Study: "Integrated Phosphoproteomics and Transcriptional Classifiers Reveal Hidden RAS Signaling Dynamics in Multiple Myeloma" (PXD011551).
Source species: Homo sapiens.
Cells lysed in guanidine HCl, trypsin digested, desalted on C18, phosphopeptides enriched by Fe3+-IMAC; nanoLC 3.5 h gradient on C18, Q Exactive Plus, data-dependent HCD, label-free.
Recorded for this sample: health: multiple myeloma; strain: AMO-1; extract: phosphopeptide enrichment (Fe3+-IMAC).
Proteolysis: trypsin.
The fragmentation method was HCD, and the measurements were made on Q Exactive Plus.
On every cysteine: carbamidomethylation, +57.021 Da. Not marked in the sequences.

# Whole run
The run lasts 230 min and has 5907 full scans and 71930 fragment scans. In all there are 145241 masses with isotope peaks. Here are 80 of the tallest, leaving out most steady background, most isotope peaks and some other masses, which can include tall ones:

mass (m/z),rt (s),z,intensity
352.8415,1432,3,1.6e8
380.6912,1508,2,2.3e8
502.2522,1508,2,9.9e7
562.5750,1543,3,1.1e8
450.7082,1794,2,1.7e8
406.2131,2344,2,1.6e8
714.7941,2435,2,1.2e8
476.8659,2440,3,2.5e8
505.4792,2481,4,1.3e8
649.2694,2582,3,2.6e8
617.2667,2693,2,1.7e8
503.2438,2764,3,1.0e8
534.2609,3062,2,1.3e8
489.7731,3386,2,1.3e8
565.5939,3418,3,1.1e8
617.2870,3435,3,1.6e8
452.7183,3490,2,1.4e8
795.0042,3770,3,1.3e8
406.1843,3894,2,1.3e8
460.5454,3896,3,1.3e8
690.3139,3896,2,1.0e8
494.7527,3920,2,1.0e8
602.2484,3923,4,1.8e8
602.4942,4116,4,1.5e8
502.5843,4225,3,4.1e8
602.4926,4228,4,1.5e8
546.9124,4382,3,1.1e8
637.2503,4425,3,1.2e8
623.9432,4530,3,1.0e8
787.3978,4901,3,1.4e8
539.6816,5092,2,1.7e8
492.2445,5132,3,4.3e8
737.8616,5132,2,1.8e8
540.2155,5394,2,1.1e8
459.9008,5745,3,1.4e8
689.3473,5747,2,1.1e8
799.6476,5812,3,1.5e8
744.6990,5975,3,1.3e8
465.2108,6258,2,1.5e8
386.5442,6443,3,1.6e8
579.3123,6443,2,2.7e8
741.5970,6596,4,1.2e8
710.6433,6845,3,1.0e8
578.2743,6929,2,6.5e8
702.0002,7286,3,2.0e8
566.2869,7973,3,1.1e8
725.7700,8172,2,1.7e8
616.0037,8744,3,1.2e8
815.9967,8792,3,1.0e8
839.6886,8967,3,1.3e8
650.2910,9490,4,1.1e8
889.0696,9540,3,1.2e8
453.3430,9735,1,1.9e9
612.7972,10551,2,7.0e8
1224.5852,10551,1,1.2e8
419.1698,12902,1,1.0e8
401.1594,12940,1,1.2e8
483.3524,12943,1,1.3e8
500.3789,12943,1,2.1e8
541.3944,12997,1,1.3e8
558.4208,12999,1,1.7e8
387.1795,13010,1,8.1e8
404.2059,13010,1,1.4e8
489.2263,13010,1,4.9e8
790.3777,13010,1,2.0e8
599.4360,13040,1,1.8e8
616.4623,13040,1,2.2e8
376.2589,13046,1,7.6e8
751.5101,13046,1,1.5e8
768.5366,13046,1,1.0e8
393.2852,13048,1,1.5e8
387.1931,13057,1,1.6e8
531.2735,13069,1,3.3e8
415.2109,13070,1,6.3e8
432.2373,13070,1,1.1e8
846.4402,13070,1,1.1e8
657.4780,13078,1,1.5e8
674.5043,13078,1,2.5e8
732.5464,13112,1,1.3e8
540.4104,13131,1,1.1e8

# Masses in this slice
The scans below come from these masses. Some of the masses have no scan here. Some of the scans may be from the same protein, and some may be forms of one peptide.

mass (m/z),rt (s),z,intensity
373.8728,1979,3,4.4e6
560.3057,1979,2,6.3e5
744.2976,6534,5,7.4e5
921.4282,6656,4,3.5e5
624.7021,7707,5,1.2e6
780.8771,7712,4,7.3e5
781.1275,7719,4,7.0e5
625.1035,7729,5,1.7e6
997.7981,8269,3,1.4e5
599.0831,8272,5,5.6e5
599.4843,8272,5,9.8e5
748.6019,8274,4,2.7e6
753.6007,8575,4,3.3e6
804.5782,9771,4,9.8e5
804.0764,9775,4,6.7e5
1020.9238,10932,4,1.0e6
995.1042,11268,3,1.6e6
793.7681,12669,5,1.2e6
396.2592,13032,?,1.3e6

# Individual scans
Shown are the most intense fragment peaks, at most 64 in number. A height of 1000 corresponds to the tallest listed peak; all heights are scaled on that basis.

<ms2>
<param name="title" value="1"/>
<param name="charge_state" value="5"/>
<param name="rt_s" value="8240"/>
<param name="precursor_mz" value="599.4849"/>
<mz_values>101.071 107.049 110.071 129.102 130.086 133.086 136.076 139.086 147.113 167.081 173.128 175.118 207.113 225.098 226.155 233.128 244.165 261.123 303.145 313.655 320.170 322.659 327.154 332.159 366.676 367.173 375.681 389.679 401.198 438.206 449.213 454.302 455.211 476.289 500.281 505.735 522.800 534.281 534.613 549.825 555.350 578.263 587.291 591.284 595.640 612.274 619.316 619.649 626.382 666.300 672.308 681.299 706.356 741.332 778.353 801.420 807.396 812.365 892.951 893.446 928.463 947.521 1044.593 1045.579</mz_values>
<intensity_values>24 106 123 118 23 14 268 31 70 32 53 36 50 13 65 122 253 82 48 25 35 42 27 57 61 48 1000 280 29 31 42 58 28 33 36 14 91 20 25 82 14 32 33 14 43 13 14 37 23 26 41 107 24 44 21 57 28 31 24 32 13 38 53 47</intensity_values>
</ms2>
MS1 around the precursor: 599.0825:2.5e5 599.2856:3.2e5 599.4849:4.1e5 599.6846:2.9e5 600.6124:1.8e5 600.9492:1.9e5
Assigned peaks: {"y1 +K": 147.11, "y2 +P": 244.17, "y4 +PL": 454.30, "y5 +T": 555.35, "y6 +A": 626.38, "y9 +PSH": 947.52, "y10 +P": 1044.59, "y10++": 522.80, "y14+++": 534.28, "y16++ +PS": 892.95, "y16+++": 595.64, "y17++ +A": 928.46, "y17+++": 619.32, "b2 +YR": 320.17, "b3 +E": 449.21, "b4 +Y": 612.27, "y1-H2O": 129.10, "y1-NH3": 130.09, "y2-H2O": 226.16, "b2-NH3": 303.15, "b5-H3PO4": 681.30, "b6-H3PO4": 778.35, "b6-H3PO4++": 389.68, "b7-H3PO4++": 438.21, "int. PYA": 332.16, "int. PSHQQ": 578.26, "int. PPSHAT": 591.28, "int. PSHQQY": 741.33, "immonium Q": 101.07, "immonium H": 110.07, "immonium Y": 136.08, "y14+++ iso1": 534.61, "y17+++ iso1": 619.65, "y16++ iso1": 893.45}
Putative peptide: YREYS[+79.9663]PPYAPSHQQYPPSHATPLPK as its M+2 isotope, probability 95%
From: Zinc finger CCCH domain-containing protein 4 (ZC3H4, Q9UPT8)

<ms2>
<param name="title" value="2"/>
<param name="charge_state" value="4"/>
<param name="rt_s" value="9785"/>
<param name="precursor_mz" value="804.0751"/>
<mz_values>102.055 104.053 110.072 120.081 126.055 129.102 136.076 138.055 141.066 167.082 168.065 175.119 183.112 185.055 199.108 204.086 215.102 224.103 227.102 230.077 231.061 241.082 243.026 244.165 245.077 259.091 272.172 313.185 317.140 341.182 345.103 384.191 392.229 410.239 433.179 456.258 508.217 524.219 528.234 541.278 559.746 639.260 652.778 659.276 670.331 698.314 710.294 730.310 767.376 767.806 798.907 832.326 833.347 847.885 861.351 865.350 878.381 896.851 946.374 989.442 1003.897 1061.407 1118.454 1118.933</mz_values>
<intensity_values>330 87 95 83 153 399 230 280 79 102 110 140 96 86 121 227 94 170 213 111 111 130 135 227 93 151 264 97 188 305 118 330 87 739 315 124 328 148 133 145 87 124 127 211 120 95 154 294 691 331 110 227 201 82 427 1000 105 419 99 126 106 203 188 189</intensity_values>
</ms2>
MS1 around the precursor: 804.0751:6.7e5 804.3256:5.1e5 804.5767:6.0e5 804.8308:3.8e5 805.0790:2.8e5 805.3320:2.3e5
Assigned peaks: {"y2 +PK": 244.17, "y4 +PS[+79.9663]": 508.22, "y5 +M": 639.26, "y7 +PE": 865.35, "y7++": 433.18, "b2 +RC": 317.14, "b4 +PN": 528.23, "b5 +M": 659.28, "b6 +A": 730.31, "b7 +M": 861.35, "b8 +K": 989.44, "b9++ +E": 559.75, "b11++ +AD": 652.78, "b12++ +D": 710.29, "b13++ +D": 767.81, "b14++ +E": 832.33, "b15++ +E": 896.85, "b16++ +V": 946.37, "b17++ +D": 1003.90, "b18++ +D": 1061.41, "y1-H2O": 129.10, "y3-H3PO4": 313.19, "y4-H3PO4": 410.24, "y5-H3PO4": 541.28, "y6-H3PO4": 670.33, "y7-H3PO4": 767.38, "y7-H3PO4++": 384.19, "int. PE-CO": 199.11, "int. VD": 215.10, "int. PE": 227.10, "int. DN": 230.08, "int. DD": 231.06, "int. EE-H2O": 241.08, "int. DE": 245.08, "int. EE": 259.09, "int. DDN": 345.10, "immonium E": 102.06, "immonium M": 104.05}
Putative peptide: RCPNMAMKEADDDEEVDDNIPEMPS[+79.9663]PK, probability 99%
From: DNA (cytosine-5)-methyltransferase 1 (DNMT1, P26358)

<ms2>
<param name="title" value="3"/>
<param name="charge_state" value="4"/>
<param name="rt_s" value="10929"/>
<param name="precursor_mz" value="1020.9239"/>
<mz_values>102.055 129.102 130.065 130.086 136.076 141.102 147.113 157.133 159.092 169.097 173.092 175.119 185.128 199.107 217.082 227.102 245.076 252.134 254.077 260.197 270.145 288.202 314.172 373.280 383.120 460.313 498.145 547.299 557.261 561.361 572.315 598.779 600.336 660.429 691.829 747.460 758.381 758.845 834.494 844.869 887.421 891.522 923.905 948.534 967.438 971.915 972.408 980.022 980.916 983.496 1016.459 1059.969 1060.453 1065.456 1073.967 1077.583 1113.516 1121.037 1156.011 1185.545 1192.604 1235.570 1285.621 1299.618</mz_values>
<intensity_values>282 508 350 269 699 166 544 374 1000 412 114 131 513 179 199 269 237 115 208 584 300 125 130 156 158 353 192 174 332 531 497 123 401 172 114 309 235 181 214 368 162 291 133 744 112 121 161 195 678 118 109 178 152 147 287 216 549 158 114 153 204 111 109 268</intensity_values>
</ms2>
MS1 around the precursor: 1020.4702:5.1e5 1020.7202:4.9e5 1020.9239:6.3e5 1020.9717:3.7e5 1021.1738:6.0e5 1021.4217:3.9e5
Assigned peaks: {"y1 +K": 147.11, "y2 +L": 260.20, "y3 +I": 373.28, "y4 +S": 460.31, "y5 +T": 561.36, "y6 +V": 660.43, "y7 +S": 747.46, "y8 +S": 834.49, "y9 +G": 891.52, "y10 +G": 948.53, "y11 +E": 1077.58, "y12 +D": 1192.60, "b2 +LA": 185.13, "b3 +E": 314.17, "b13++": 758.85, "b15++ +GD": 844.87, "b17++ +TG": 923.91, "b19++ +NW": 1073.97, "y1-H2O": 129.10, "y1-NH3": 130.09, "b18-H2O++": 971.92, "b18-NH3++": 972.41, "b19-NH3++": 1065.46, "a2": 157.13, "int. ES": 217.08, "int. DE": 245.08, "immonium E": 102.06, "immonium Y": 136.08, "immonium W": 159.09}
Putative peptide: LAESSKQDRENEEGDTGNWYS[+79.9663]S[+79.9663]DEDEGGSSVTSILK as its M+1 isotope, probability 60% or LAESSKQDRENEEGDTGNWY[+79.9663]S[+79.9663]SDEDEGGSSVTSILK as its M+1 isotope, probability 20% or LAESSKQDRENEEGDTGNWY[+79.9663]SS[+79.9663]DEDEGGSSVTSILK as its M+1 isotope, probability 20%
Localization is not certain.
From: Zinc finger CCCH domain-containing protein 4 (ZC3H4, Q9UPT8)

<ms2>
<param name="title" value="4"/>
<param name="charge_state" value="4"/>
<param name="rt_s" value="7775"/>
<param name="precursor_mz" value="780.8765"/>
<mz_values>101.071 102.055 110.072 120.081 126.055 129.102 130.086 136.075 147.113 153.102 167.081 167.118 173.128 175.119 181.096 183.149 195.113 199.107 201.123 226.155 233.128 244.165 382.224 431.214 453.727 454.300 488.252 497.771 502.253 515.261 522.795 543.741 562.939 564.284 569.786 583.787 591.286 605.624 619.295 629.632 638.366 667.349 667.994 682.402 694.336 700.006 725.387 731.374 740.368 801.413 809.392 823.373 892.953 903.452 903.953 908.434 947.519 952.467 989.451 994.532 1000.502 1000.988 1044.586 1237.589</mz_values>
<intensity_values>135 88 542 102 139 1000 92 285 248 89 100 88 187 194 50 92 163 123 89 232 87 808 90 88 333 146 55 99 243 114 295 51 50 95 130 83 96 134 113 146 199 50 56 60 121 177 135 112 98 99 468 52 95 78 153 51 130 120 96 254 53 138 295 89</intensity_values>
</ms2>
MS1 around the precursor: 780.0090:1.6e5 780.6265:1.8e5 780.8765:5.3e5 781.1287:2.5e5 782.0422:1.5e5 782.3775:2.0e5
Assigned peaks: {"y1 +K": 147.11, "y2 +P": 244.17, "y4 +PL": 454.30, "y7++ +HAT": 382.22, "y9 +PS": 947.52, "y10 +P": 1044.59, "y10++": 522.80, "y16++": 892.95, "b5": 740.37, "y1-H2O": 129.10, "y1-NH3": 130.09, "y2-H2O": 226.16, "y18-H2O++": 1000.99, "b6-H3PO4": 809.39, "b7-H3PO4++": 453.73, "b8-H3PO4++": 502.25, "b9-H3PO4++": 583.79, "b10-H3PO4": 1237.59, "b10-H3PO4++": 619.30, "b16-H3PO4++": 989.45, "int. PP-CO": 167.12, "int. TP-H2O": 181.10, "int. PP": 195.11, "int. TP": 199.11, "int. PPSHAT": 591.29, "immonium Q": 101.07, "immonium E": 102.06, "immonium H": 110.07, "immonium Y": 136.08}
Putative peptide: KYREYS[+79.9663]PPYAPSHQQYPPSHATPLPK as its M+1 isotope, probability 90%
From: Zinc finger CCCH domain-containing protein 4 (ZC3H4, Q9UPT8)

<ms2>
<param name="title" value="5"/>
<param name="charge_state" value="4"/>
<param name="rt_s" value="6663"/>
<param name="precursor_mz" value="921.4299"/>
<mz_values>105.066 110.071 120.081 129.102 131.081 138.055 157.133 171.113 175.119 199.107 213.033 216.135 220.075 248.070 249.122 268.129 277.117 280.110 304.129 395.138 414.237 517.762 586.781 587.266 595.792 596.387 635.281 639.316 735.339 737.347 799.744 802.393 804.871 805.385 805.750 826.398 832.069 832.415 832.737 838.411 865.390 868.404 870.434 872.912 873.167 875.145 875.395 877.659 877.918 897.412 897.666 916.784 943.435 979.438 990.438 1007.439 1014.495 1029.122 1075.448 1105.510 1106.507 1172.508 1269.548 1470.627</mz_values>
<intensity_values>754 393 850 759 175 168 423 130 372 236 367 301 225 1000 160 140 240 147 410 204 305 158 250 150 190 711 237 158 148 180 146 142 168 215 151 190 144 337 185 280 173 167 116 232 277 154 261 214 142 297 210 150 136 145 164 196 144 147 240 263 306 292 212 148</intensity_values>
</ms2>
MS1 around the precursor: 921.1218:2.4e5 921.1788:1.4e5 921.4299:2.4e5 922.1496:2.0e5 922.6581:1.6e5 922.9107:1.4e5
Assigned peaks: {"y1 +R": 175.12, "y9": 1075.45, "y10 +P": 1172.51, "y11 +P": 1269.55, "y11++": 635.28, "y14 +GSG": 1470.63, "y20++": 1007.44, "y22++ +PV": 1105.51, "y22+++": 737.35, "y34++++": 875.15, "b16-NH3++": 826.40, "a2": 157.13, "immonium H": 110.07, "y34++++ iso1": 875.40}
Putative peptide: ALPTSKPEGSLHSS[+79.9663]PVGPSSSKGSGPPPTEEEEGER as its M+1 isotope, probability 30% or ALPTS[+79.9663]KPEGSLHSSPVGPSSSKGSGPPPTEEEEGER as its M+1 isotope, probability 10% or ALPTSKPEGS[+79.9663]LHSSPVGPSSSKGSGPPPTEEEEGER as its M+1 isotope, probability 10% or ALPTSKPEGSLHS[+79.9663]SPVGPSSSKGSGPPPTEEEEGER as its M+1 isotope, probability 5%
Localization is not certain.
From: Zinc finger CCCH domain-containing protein 4 (ZC3H4, Q9UPT8), if the peptide is right

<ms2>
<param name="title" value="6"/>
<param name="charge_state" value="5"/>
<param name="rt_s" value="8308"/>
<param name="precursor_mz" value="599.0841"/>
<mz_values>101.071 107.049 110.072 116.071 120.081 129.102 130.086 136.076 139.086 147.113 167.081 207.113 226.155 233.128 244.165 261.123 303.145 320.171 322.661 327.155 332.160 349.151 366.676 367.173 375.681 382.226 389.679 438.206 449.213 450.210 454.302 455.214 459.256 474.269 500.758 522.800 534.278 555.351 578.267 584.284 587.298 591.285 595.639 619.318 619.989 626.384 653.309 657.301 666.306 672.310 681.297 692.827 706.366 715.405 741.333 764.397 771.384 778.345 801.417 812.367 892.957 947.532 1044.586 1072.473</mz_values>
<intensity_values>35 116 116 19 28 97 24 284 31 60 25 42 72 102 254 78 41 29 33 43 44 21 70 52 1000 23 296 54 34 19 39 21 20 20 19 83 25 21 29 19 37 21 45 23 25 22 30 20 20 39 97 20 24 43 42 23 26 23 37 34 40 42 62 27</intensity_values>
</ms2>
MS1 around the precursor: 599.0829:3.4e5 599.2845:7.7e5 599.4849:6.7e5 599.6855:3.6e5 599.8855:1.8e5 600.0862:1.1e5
Assigned peaks: {"y1 +K": 147.11, "y2 +P": 244.17, "y4 +PL": 454.30, "y5 +T": 555.35, "y6 +A": 626.38, "y7++ +H": 382.23, "y9 +PS": 947.53, "y9++": 474.27, "y10 +P": 1044.59, "y10++": 522.80, "y14+++": 534.28, "y16++ +PS": 892.96, "y16+++": 595.64, "y17+++ +A": 619.32, "b2 +YR": 320.17, "b3 +E": 449.21, "y1-H2O": 129.10, "y1-NH3": 130.09, "y2-H2O": 226.16, "b2-NH3": 303.15, "b5-H3PO4": 681.30, "b6-H3PO4": 778.35, "b6-H3PO4++": 389.68, "b7-H3PO4++": 438.21, "int. PY-CO": 233.13, "int. PY": 261.12, "int. PYA": 332.16, "int. PSHQ": 450.21, "int. PSHQQ": 578.27, "int. PPSHAT": 591.29, "int. PSHQQY": 741.33, "immonium Q": 101.07, "immonium H": 110.07, "immonium Y": 136.08}
Putative peptide: YREYS[+79.9663]PPYAPSHQQYPPSHATPLPK, probability 99%
From: Zinc finger CCCH domain-containing protein 4 (ZC3H4, Q9UPT8)

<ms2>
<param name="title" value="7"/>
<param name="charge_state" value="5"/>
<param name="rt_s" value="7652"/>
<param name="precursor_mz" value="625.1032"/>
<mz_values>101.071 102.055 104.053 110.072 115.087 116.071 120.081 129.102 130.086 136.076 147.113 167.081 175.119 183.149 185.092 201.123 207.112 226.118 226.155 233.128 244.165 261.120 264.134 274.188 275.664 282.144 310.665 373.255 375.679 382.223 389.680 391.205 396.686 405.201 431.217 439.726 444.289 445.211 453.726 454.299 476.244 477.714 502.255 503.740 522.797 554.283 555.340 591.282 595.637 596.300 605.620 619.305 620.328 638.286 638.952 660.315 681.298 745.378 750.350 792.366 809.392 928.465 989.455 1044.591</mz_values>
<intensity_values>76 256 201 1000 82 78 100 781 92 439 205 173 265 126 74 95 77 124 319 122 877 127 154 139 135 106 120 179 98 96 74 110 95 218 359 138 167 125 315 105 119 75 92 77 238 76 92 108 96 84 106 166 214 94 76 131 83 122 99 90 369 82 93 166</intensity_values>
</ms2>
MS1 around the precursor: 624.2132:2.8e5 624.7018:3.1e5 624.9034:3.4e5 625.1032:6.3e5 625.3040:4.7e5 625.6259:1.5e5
Assigned peaks: {"y1 +K": 147.11, "y2 +P": 244.17, "y4 +PL": 454.30, "y5 +T": 555.34, "y7++ +HA": 382.22, "y10 +PPS": 1044.59, "y10++": 522.80, "y16+++": 595.64, "y17++ +A": 928.47, "b15+++": 638.29, "y1-H2O": 129.10, "y1-NH3": 130.09, "y2-H2O": 226.16, "b6-H3PO4": 809.39, "b6-H3PO4++": 405.20, "b7-H3PO4++": 453.73, "b8-H3PO4++": 502.26, "b10-H3PO4++": 619.31, "b16-H3PO4++": 989.46, "int. PS-H2O": 167.08, "int. PS": 185.09, "int. PY-CO": 233.13, "int. PY": 261.12, "int. PPS-H2O": 264.13, "int. PPS": 282.14, "int. PPSHAT": 591.28, "immonium Q": 101.07, "immonium E": 102.06, "immonium H": 110.07, "immonium Y": 136.08}
Putative peptide: KYREYS[+79.9663]PPYAPSHQQYPPSHATPLPK as its M+2 isotope, probability 90%
From: Zinc finger CCCH domain-containing protein 4 (ZC3H4, Q9UPT8)

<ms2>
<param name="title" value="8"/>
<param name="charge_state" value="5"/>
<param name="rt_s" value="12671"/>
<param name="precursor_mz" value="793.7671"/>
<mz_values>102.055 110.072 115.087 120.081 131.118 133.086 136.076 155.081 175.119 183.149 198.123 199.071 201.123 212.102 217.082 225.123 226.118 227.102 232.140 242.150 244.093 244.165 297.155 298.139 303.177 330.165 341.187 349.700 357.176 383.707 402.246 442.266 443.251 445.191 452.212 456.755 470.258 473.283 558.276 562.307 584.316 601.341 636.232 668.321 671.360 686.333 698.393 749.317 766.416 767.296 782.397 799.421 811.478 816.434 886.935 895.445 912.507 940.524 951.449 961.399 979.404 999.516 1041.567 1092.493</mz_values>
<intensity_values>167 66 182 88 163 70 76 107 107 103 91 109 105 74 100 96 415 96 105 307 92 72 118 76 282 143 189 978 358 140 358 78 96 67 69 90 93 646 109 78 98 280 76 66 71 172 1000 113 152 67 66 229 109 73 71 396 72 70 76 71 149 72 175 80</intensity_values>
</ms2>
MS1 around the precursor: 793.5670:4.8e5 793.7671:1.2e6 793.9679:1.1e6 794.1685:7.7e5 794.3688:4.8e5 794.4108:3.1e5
Assigned peaks: {"y1 +R": 175.12, "y2 +G": 232.14, "y3 +A": 303.18, "y4 +V": 402.25, "y5 +A": 473.28, "y6 +Q": 601.34, "y7 +P": 698.39, "y7++": 349.70, "y8 +L": 811.48, "y9 +E": 940.52, "y10 +T": 1041.57, "y17++": 895.45, "b2 +LQ": 242.15, "b3 +D": 357.18, "b4 +I": 470.26, "b6 +SE": 686.33, "b7 +L": 799.42, "b8 +L": 912.51, "y6-NH3": 584.32, "y7-NH3++": 341.19, "y17-NH3++": 886.94, "y18-NH3++": 951.45, "b2-NH3": 225.12, "b6-H2O": 668.32, "b7-NH3": 782.40, "a4": 442.27, "int. PQ-CO": 198.12, "int. SE-H2O": 199.07, "int. IS": 201.12, "int. SE": 217.08, "int. PQ": 226.12, "int. EP": 227.10, "int. QD": 244.09, "int. PQA": 297.16, "int. AEP": 298.14, "int. ISE": 330.17, "int. ISEL": 443.25, "int. DISE": 445.19, "int. PDGDHN": 636.23, "immonium E": 102.06, "immonium H": 110.07}
Putative peptide: LQDISELLATGAGLS[+79.9663]ES[+79.9663]EAEPDGDHNITELPQAVAGR as its M+1 isotope, probability 35% or LQDISELLAT[+79.9663]GAGLS[+79.9663]ESEAEPDGDHNITELPQAVAGR as its M+1 isotope, probability 30% or LQDISELLAT[+79.9663]GAGLSES[+79.9663]EAEPDGDHNITELPQAVAGR as its M+1 isotope, probability 25%
Localization is not certain.
From: Suppressor of SWI4 1 homolog (PPAN, Q9NQ55)

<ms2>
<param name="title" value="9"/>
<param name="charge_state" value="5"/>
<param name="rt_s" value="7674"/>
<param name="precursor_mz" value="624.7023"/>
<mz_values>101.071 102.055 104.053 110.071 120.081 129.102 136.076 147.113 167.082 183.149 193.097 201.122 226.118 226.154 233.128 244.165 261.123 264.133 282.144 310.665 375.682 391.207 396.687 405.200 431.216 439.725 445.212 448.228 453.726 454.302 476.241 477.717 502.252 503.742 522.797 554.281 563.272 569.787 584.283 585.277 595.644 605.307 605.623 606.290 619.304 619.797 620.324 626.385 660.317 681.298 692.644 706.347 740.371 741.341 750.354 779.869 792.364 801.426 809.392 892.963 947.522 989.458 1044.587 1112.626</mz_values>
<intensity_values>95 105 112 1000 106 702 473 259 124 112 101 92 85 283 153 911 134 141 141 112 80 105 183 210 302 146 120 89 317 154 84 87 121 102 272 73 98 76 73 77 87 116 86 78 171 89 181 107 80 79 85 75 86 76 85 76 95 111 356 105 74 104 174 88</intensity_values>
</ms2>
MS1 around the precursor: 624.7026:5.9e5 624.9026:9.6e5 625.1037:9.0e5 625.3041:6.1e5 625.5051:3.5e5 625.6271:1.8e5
Relative to scan 6, the neutral mass is about 128.09 Da heavier. Shared peaks include that scan's y2, y4, y6, y9, y10, y10++, y16++ and y16+++.
Assigned peaks: {"y1 +K": 147.11, "y2 +P": 244.17, "y4 +PL": 454.30, "y6 +AT": 626.39, "y9 +PSH": 947.52, "y10 +P": 1044.59, "y10++": 522.80, "y16++": 892.96, "y16+++": 595.64, "b5": 740.37, "b16+++": 692.64, "y1-H2O": 129.10, "y2-H2O": 226.15, "b6-H3PO4": 809.39, "b6-H3PO4++": 405.20, "b7-H3PO4++": 453.73, "b8-H3PO4++": 502.25, "b10-H3PO4++": 619.30, "b13-H3PO4++": 779.87, "b16-H3PO4++": 989.46, "int. PY-CO": 233.13, "int. PY": 261.12, "int. PPS-H2O": 264.13, "int. PPS": 282.14, "immonium Q": 101.07, "immonium E": 102.06, "immonium H": 110.07, "immonium Y": 136.08}
Putative peptide: KYREYS[+79.9663]PPYAPSHQQYPPSHATPLPK, probability 90%
From: Zinc finger CCCH domain-containing protein 4 (ZC3H4, Q9UPT8)

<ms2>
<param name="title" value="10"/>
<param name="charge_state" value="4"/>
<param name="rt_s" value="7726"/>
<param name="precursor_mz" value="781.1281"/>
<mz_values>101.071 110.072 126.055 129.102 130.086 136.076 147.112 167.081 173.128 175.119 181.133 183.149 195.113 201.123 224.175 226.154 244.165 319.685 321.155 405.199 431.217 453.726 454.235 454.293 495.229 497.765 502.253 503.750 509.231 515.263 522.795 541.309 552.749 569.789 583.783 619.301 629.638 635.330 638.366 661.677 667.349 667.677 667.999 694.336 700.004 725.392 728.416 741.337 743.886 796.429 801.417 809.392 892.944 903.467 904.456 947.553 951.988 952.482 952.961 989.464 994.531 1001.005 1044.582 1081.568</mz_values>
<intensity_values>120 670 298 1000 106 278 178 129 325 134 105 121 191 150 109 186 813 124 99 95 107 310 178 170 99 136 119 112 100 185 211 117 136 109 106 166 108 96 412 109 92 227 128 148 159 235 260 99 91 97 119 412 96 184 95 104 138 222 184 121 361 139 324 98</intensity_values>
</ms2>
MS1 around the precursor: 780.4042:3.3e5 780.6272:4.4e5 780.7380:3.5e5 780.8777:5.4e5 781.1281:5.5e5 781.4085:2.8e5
Assigned peaks: {"y1 +K": 147.11, "y2 +P": 244.17, "y10": 1044.58, "y10++": 522.80, "y1-H2O": 129.10, "y1-NH3": 130.09, "y2-H2O": 226.15, "y18-H2O++": 1001.01, "b6-H3PO4": 809.39, "b6-H3PO4++": 405.20, "b7-H3PO4++": 453.73, "b8-H3PO4++": 502.25, "b9-H3PO4++": 583.78, "b10-H3PO4++": 619.30, "b16-H3PO4++": 989.46, "immonium Q": 101.07, "immonium H": 110.07, "immonium Y": 136.08}
Putative peptide: KYREYS[+79.9663]PPYAPSHQQYPPSHATPLPK as its M+2 isotope, probability 90%
From: Zinc finger CCCH domain-containing protein 4 (ZC3H4, Q9UPT8)

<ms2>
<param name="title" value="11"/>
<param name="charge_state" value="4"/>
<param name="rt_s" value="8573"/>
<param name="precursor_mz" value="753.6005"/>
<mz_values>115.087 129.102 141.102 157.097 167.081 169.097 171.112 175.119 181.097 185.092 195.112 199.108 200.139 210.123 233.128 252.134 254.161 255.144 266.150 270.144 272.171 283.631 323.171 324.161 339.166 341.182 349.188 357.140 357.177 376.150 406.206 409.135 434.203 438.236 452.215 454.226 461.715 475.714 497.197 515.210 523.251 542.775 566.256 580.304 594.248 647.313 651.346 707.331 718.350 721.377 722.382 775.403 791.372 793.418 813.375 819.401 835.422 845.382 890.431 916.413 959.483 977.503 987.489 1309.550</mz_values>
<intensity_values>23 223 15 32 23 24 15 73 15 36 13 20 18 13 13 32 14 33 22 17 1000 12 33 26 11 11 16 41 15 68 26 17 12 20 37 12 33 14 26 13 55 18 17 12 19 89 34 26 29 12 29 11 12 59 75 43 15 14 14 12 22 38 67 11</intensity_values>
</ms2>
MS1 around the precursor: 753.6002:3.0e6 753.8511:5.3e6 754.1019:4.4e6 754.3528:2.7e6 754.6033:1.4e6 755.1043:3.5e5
Assigned peaks: {"y1 +R": 175.12, "y2 +P": 272.17, "y5 +PYD": 647.31, "y5++": 324.16, "y6 +A": 718.35, "y7 +T": 819.40, "y8 +A": 890.43, "y9 +P": 987.49, "y10++ +P": 542.78, "b8": 722.38, "b9 +A": 793.42, "b11 +PS": 977.50, "y2-H2O": 254.16, "y2-NH3": 255.14, "b9-H2O": 775.40, "b11-H2O": 959.48, "a2": 115.09, "int. PA-CO": 141.10, "int. PS-CO": 157.10, "int. PS-H2O": 167.08, "int. PA": 169.10, "int. PT-CO": 171.11, "int. PT-H2O": 181.10, "int. PS": 185.09, "int. PP": 195.11, "int. PT": 199.11, "int. AK": 200.14, "int. PGP": 252.13, "int. PPA": 266.15, "int. PTA": 270.14, "int. PGPA": 323.17, "int. PATA": 341.18, "int. PSGD": 357.14, "int. SPTA": 357.18, "int. PYD": 376.15, "int. PPATA": 438.24, "int. PGPAE": 452.22, "int. PSPTA": 454.23, "int. PSGDAS": 515.21, "int. PGPAEA": 523.25}
Putative peptide: AAKPGPAEAPSPTAS[+79.9663]PSGDASPPATAPYDPR, probability 40% or AAKPGPAEAPSPTASPSGDAS[+79.9663]PPATAPYDPR, probability 35% or AAKPGPAEAPSPTASPS[+79.9663]GDASPPATAPYDPR, probability 5% or AAKPGPAEAPSPT[+79.9663]ASPSGDASPPATAPYDPR, probability 5%
Localization is not certain.
From: Zinc finger CCCH domain-containing protein 4 (ZC3H4, Q9UPT8)

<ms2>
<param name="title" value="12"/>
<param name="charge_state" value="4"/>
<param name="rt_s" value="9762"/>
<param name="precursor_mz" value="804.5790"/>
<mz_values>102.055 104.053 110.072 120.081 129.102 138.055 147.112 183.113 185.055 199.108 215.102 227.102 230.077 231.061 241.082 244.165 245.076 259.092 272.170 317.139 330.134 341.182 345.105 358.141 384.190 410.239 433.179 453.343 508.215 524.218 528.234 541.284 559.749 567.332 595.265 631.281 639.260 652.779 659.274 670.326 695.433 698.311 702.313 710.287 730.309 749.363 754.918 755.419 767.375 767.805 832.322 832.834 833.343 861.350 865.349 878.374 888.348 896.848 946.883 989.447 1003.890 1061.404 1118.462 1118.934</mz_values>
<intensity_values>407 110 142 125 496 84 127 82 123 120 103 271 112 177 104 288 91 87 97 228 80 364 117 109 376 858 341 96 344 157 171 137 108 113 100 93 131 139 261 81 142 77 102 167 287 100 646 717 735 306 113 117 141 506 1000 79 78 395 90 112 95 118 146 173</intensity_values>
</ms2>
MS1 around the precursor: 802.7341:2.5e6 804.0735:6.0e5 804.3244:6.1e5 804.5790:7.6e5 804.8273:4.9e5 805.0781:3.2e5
Assigned peaks: {"y1 +K": 147.11, "y2 +P": 244.17, "y4 +PS[+79.9663]": 508.22, "y5 +M": 639.26, "y7 +PE": 865.35, "y7++": 433.18, "b2 +RC": 317.14, "b4 +PN": 528.23, "b5 +M": 659.27, "b6 +A": 730.31, "b7 +M": 861.35, "b8 +K": 989.45, "b9++ +E": 559.75, "b10++ +A": 595.27, "b11++ +D": 652.78, "b12++ +D": 710.29, "b13++ +D": 767.81, "b14++ +E": 832.32, "b15++ +E": 896.85, "b17++ +VD": 1003.89, "b18++ +D": 1061.40, "y1-H2O": 129.10, "y4-H3PO4": 410.24, "y5-H3PO4": 541.28, "y6-H3PO4": 670.33, "y7-H3PO4": 767.38, "y7-H3PO4++": 384.19, "a5": 631.28, "a6": 702.31, "int. PE-CO": 199.11, "int. VD": 215.10, "int. PE": 227.10, "int. DN": 230.08, "int. DD": 231.06, "int. EE-H2O": 241.08, "int. DE": 245.08, "int. EE": 259.09, "int. DDN": 345.11, "int. PEM": 358.14, "immonium E": 102.06, "immonium M": 104.05}
Putative peptide: RCPNMAMKEADDDEEVDDNIPEMPS[+79.9663]PK as its M+2 isotope, probability 75% or RCPNMAMKEADDDEEVDDN[+0.9840]IPEMPS[+79.9663]PK as its M+1 isotope, probability 25%
Either deamidation, or the instrument picked a heavier isotope.
From: DNA (cytosine-5)-methyltransferase 1 (DNMT1, P26358)

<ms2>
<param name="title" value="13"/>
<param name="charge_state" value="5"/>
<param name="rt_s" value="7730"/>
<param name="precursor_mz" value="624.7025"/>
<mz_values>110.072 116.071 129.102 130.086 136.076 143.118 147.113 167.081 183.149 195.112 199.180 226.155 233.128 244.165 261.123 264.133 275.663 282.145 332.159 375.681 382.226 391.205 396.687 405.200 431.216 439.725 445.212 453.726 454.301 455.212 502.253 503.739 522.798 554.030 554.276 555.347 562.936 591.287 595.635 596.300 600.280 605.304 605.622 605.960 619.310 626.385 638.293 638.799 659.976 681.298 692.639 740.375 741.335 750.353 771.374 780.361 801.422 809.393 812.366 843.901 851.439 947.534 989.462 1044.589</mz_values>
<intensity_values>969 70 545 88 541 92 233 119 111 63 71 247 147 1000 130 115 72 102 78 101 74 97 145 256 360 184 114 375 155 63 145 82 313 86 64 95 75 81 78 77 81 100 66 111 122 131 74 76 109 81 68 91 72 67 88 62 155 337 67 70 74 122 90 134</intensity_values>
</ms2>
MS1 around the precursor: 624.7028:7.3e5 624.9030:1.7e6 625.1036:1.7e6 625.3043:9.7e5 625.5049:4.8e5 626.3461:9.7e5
The same precursor as scan 9. The peaks in common include scan 9's y1, y2, y4, y6, y9, y10, y10++ and y16+++.
Assigned peaks: {"y1 +K": 147.11, "y2 +P": 244.17, "y4 +PL": 454.30, "y5 +T": 555.35, "y6 +A": 626.39, "y7++ +H": 382.23, "y9 +PS": 947.53, "y10 +P": 1044.59, "y10++": 522.80, "y16+++": 595.64, "y17+++ +A": 619.31, "b5": 740.38, "b15+++": 638.29, "b16+++ +Y": 692.64, "y1-H2O": 129.10, "y1-NH3": 130.09, "y2-H2O": 226.16, "b6-H3PO4": 809.39, "b6-H3PO4++": 405.20, "b7-H3PO4++": 453.73, "b8-H3PO4++": 502.25, "b14-H3PO4++": 843.90, "b16-H3PO4++": 989.46, "int. PP": 195.11, "int. PY-CO": 233.13, "int. PY": 261.12, "int. PPS-H2O": 264.13, "int. PPS": 282.15, "int. PYA": 332.16, "int. PPSHAT": 591.29, "int. PSHQQY": 741.34, "immonium H": 110.07, "immonium Y": 136.08}
Putative peptide: KYREYS[+79.9663]PPYAPSHQQYPPSHATPLPK, probability 99%
From: Zinc finger CCCH domain-containing protein 4 (ZC3H4, Q9UPT8)

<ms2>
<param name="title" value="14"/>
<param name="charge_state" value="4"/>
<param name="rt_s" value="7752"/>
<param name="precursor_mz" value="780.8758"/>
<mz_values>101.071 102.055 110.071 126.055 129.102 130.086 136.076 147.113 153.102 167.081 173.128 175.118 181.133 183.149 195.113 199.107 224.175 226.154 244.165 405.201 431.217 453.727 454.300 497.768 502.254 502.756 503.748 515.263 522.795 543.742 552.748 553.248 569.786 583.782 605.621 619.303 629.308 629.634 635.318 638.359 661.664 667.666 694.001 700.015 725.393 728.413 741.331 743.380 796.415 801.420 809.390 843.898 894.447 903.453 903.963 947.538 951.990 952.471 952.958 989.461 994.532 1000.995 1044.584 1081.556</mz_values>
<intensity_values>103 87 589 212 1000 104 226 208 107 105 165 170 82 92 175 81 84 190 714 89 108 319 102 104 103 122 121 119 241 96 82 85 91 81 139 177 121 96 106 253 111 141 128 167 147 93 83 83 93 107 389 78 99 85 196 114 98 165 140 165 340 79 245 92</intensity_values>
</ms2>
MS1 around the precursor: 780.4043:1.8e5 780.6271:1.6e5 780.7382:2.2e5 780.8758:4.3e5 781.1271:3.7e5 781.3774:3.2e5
Assigned peaks: {"y1 +K": 147.11, "y2 +P": 244.17, "y4 +PL": 454.30, "y9": 947.54, "y10 +P": 1044.58, "y10++": 522.80, "y1-H2O": 129.10, "y1-NH3": 130.09, "y2-H2O": 226.15, "y18-H2O++": 1001.00, "b6-H3PO4": 809.39, "b6-H3PO4++": 405.20, "b7-H3PO4++": 453.73, "b8-H3PO4++": 502.25, "b9-H3PO4++": 583.78, "b10-H3PO4++": 619.30, "b14-H3PO4++": 843.90, "b16-H3PO4++": 989.46, "int. PSHQQY": 741.33, "immonium Q": 101.07, "immonium E": 102.06, "immonium H": 110.07, "immonium Y": 136.08, "b8-H3PO4++ iso1": 502.76}
Putative peptide: KYREYS[+79.9663]PPYAPSHQQYPPSHATPLPK as its M+1 isotope, probability 90%
From: Zinc finger CCCH domain-containing protein 4 (ZC3H4, Q9UPT8)

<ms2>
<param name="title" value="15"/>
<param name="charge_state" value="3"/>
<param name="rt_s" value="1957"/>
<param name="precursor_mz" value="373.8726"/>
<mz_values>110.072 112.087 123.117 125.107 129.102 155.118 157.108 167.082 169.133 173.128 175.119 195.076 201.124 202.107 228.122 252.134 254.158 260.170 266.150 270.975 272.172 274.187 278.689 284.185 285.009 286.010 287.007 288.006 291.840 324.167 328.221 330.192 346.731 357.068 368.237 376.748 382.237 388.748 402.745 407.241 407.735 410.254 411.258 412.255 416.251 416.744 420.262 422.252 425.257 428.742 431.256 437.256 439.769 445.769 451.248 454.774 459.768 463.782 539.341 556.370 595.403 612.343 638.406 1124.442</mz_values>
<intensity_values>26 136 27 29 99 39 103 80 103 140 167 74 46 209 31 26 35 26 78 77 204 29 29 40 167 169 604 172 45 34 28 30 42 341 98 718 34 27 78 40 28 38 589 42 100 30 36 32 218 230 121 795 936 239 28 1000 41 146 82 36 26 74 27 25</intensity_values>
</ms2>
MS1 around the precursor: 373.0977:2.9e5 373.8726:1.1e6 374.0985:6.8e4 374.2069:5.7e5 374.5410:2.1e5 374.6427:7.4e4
Assigned peaks: {"y1 +R": 175.12, "y2 +P": 272.17, "y4 +KR": 556.37, "y4++": 278.69, "y5++ +V": 328.22, "y6++ +P": 376.75, "b2 +LS": 201.12, "y1-H2O": 157.11, "y4-NH3": 539.34, "y5-NH3": 638.41, "y6-NH3++": 368.24, "y7-H3PO4++": 411.26, "y7-H2O++": 451.25, "y8-H3PO4++": 454.77, "a2": 173.13, "immonium R-NH3": 112.09}
Putative peptide: LSS[+79.9663]PVKRPR, probability 99%
From: DNA (cytosine-5)-methyltransferase 1 (DNMT1, P26358)

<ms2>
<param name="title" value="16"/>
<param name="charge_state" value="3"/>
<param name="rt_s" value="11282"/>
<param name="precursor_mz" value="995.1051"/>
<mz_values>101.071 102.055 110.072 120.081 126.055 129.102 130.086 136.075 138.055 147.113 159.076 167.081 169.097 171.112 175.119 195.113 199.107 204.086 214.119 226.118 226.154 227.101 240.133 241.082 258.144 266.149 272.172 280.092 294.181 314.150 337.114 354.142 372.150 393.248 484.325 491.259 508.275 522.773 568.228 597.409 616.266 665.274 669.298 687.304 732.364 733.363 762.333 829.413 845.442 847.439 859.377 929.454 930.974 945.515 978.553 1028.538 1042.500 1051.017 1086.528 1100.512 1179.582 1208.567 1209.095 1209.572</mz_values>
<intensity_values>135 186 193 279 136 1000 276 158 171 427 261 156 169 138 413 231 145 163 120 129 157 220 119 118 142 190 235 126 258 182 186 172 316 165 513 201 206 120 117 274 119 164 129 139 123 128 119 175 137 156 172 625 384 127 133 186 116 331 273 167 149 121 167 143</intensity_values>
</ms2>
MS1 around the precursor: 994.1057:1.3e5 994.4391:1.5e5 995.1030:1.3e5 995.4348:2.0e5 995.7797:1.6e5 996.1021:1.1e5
Assigned peaks: {"y1 +K": 147.11, "y2 +F": 294.18, "y3 +V": 393.25, "y4 +D": 508.28, "y9": 978.55, "y17++": 930.97, "b2 +TG": 159.08, "y1-H2O": 129.10, "y1-NH3": 130.09, "y20-H3PO4++": 1051.02, "y21-H3PO4++": 1086.53, "b5-H3PO4": 372.15, "b7-H3PO4": 616.27, "b8-H3PO4": 687.30, "immonium Q": 101.07, "immonium E": 102.06, "immonium F": 120.08}
Putative peptide: TGSGS[+79.9663]PFAGNS[+79.9663]PAREGEQDAASLKDVFK, probability 75% or TGS[+79.9663]GSPFAGNS[+79.9663]PAREGEQDAASLKDVFK, probability 10%
Localization is not certain.
From: Zinc finger CCCH domain-containing protein 4 (ZC3H4, Q9UPT8)

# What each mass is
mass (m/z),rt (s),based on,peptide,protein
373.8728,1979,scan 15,LSS[+79.9663]PVKRPR,DNMT1
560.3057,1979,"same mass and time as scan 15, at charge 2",LSS[+79.9663]PVKRPR,DNMT1
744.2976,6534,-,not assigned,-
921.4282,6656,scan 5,ALPTSKPEGSLHSS[+79.9663]PVGPSSSKGSGPPPTEEEEGER as its M+1 isotope (only a guess),"ZC3H4, if the peptide is right"
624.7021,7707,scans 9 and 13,KYREYS[+79.9663]PPYAPSHQQYPPSHATPLPK,ZC3H4
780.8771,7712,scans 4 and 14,KYREYS[+79.9663]PPYAPSHQQYPPSHATPLPK as its M+1 isotope,ZC3H4
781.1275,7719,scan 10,KYREYS[+79.9663]PPYAPSHQQYPPSHATPLPK as its M+2 isotope,ZC3H4
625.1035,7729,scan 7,KYREYS[+79.9663]PPYAPSHQQYPPSHATPLPK as its M+2 isotope,ZC3H4
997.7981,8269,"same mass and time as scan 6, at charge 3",YREYS[+79.9663]PPYAPSHQQYPPSHATPLPK,ZC3H4
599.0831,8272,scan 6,YREYS[+79.9663]PPYAPSHQQYPPSHATPLPK,ZC3H4
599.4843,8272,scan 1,YREYS[+79.9663]PPYAPSHQQYPPSHATPLPK as its M+2 isotope,ZC3H4
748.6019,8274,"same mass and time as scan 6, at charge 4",YREYS[+79.9663]PPYAPSHQQYPPSHATPLPK,ZC3H4
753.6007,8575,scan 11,AAKPGPAEAPSPTAS[+79.9663]PSGDASPPATAPYDPR (site uncertain),ZC3H4
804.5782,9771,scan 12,RCPNMAMKEADDDEEVDDNIPEMPS[+79.9663]PK as its M+2 isotope (uncertain),DNMT1
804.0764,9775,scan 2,RCPNMAMKEADDDEEVDDNIPEMPS[+79.9663]PK,DNMT1
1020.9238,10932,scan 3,LAESSKQDRENEEGDTGNWYS[+79.9663]S[+79.9663]DEDEGGSSVTSILK as its M+1 isotope (site uncertain),ZC3H4
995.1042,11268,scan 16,TGSGS[+79.9663]PFAGNS[+79.9663]PAREGEQDAASLKDVFK (site uncertain),ZC3H4
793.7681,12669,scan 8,LQDISELLATGAGLS[+79.9663]ES[+79.9663]EAEPDGDHNITELPQAVAGR as its M+1 isotope (site uncertain),PPAN
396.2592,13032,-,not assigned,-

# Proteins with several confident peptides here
- Scans 1, 3, 4, 6, 7, 9, 10, 11, 13, 14 and 16: 5 peptides of Zinc finger CCCH domain-containing protein 4 (ZC3H4, Q9UPT8). These scans cover residues 154-179, 787-822, 1094-1124 and 1265-1292 of its 1303 residues. Scan 5 may belong here too.
- Scans 2, 12 and 15: 2 peptides of DNA (cytosine-5)-methyltransferase 1 (DNMT1, P26358). These scans cover residues 690-716 and 952-960 of its 1616 residues.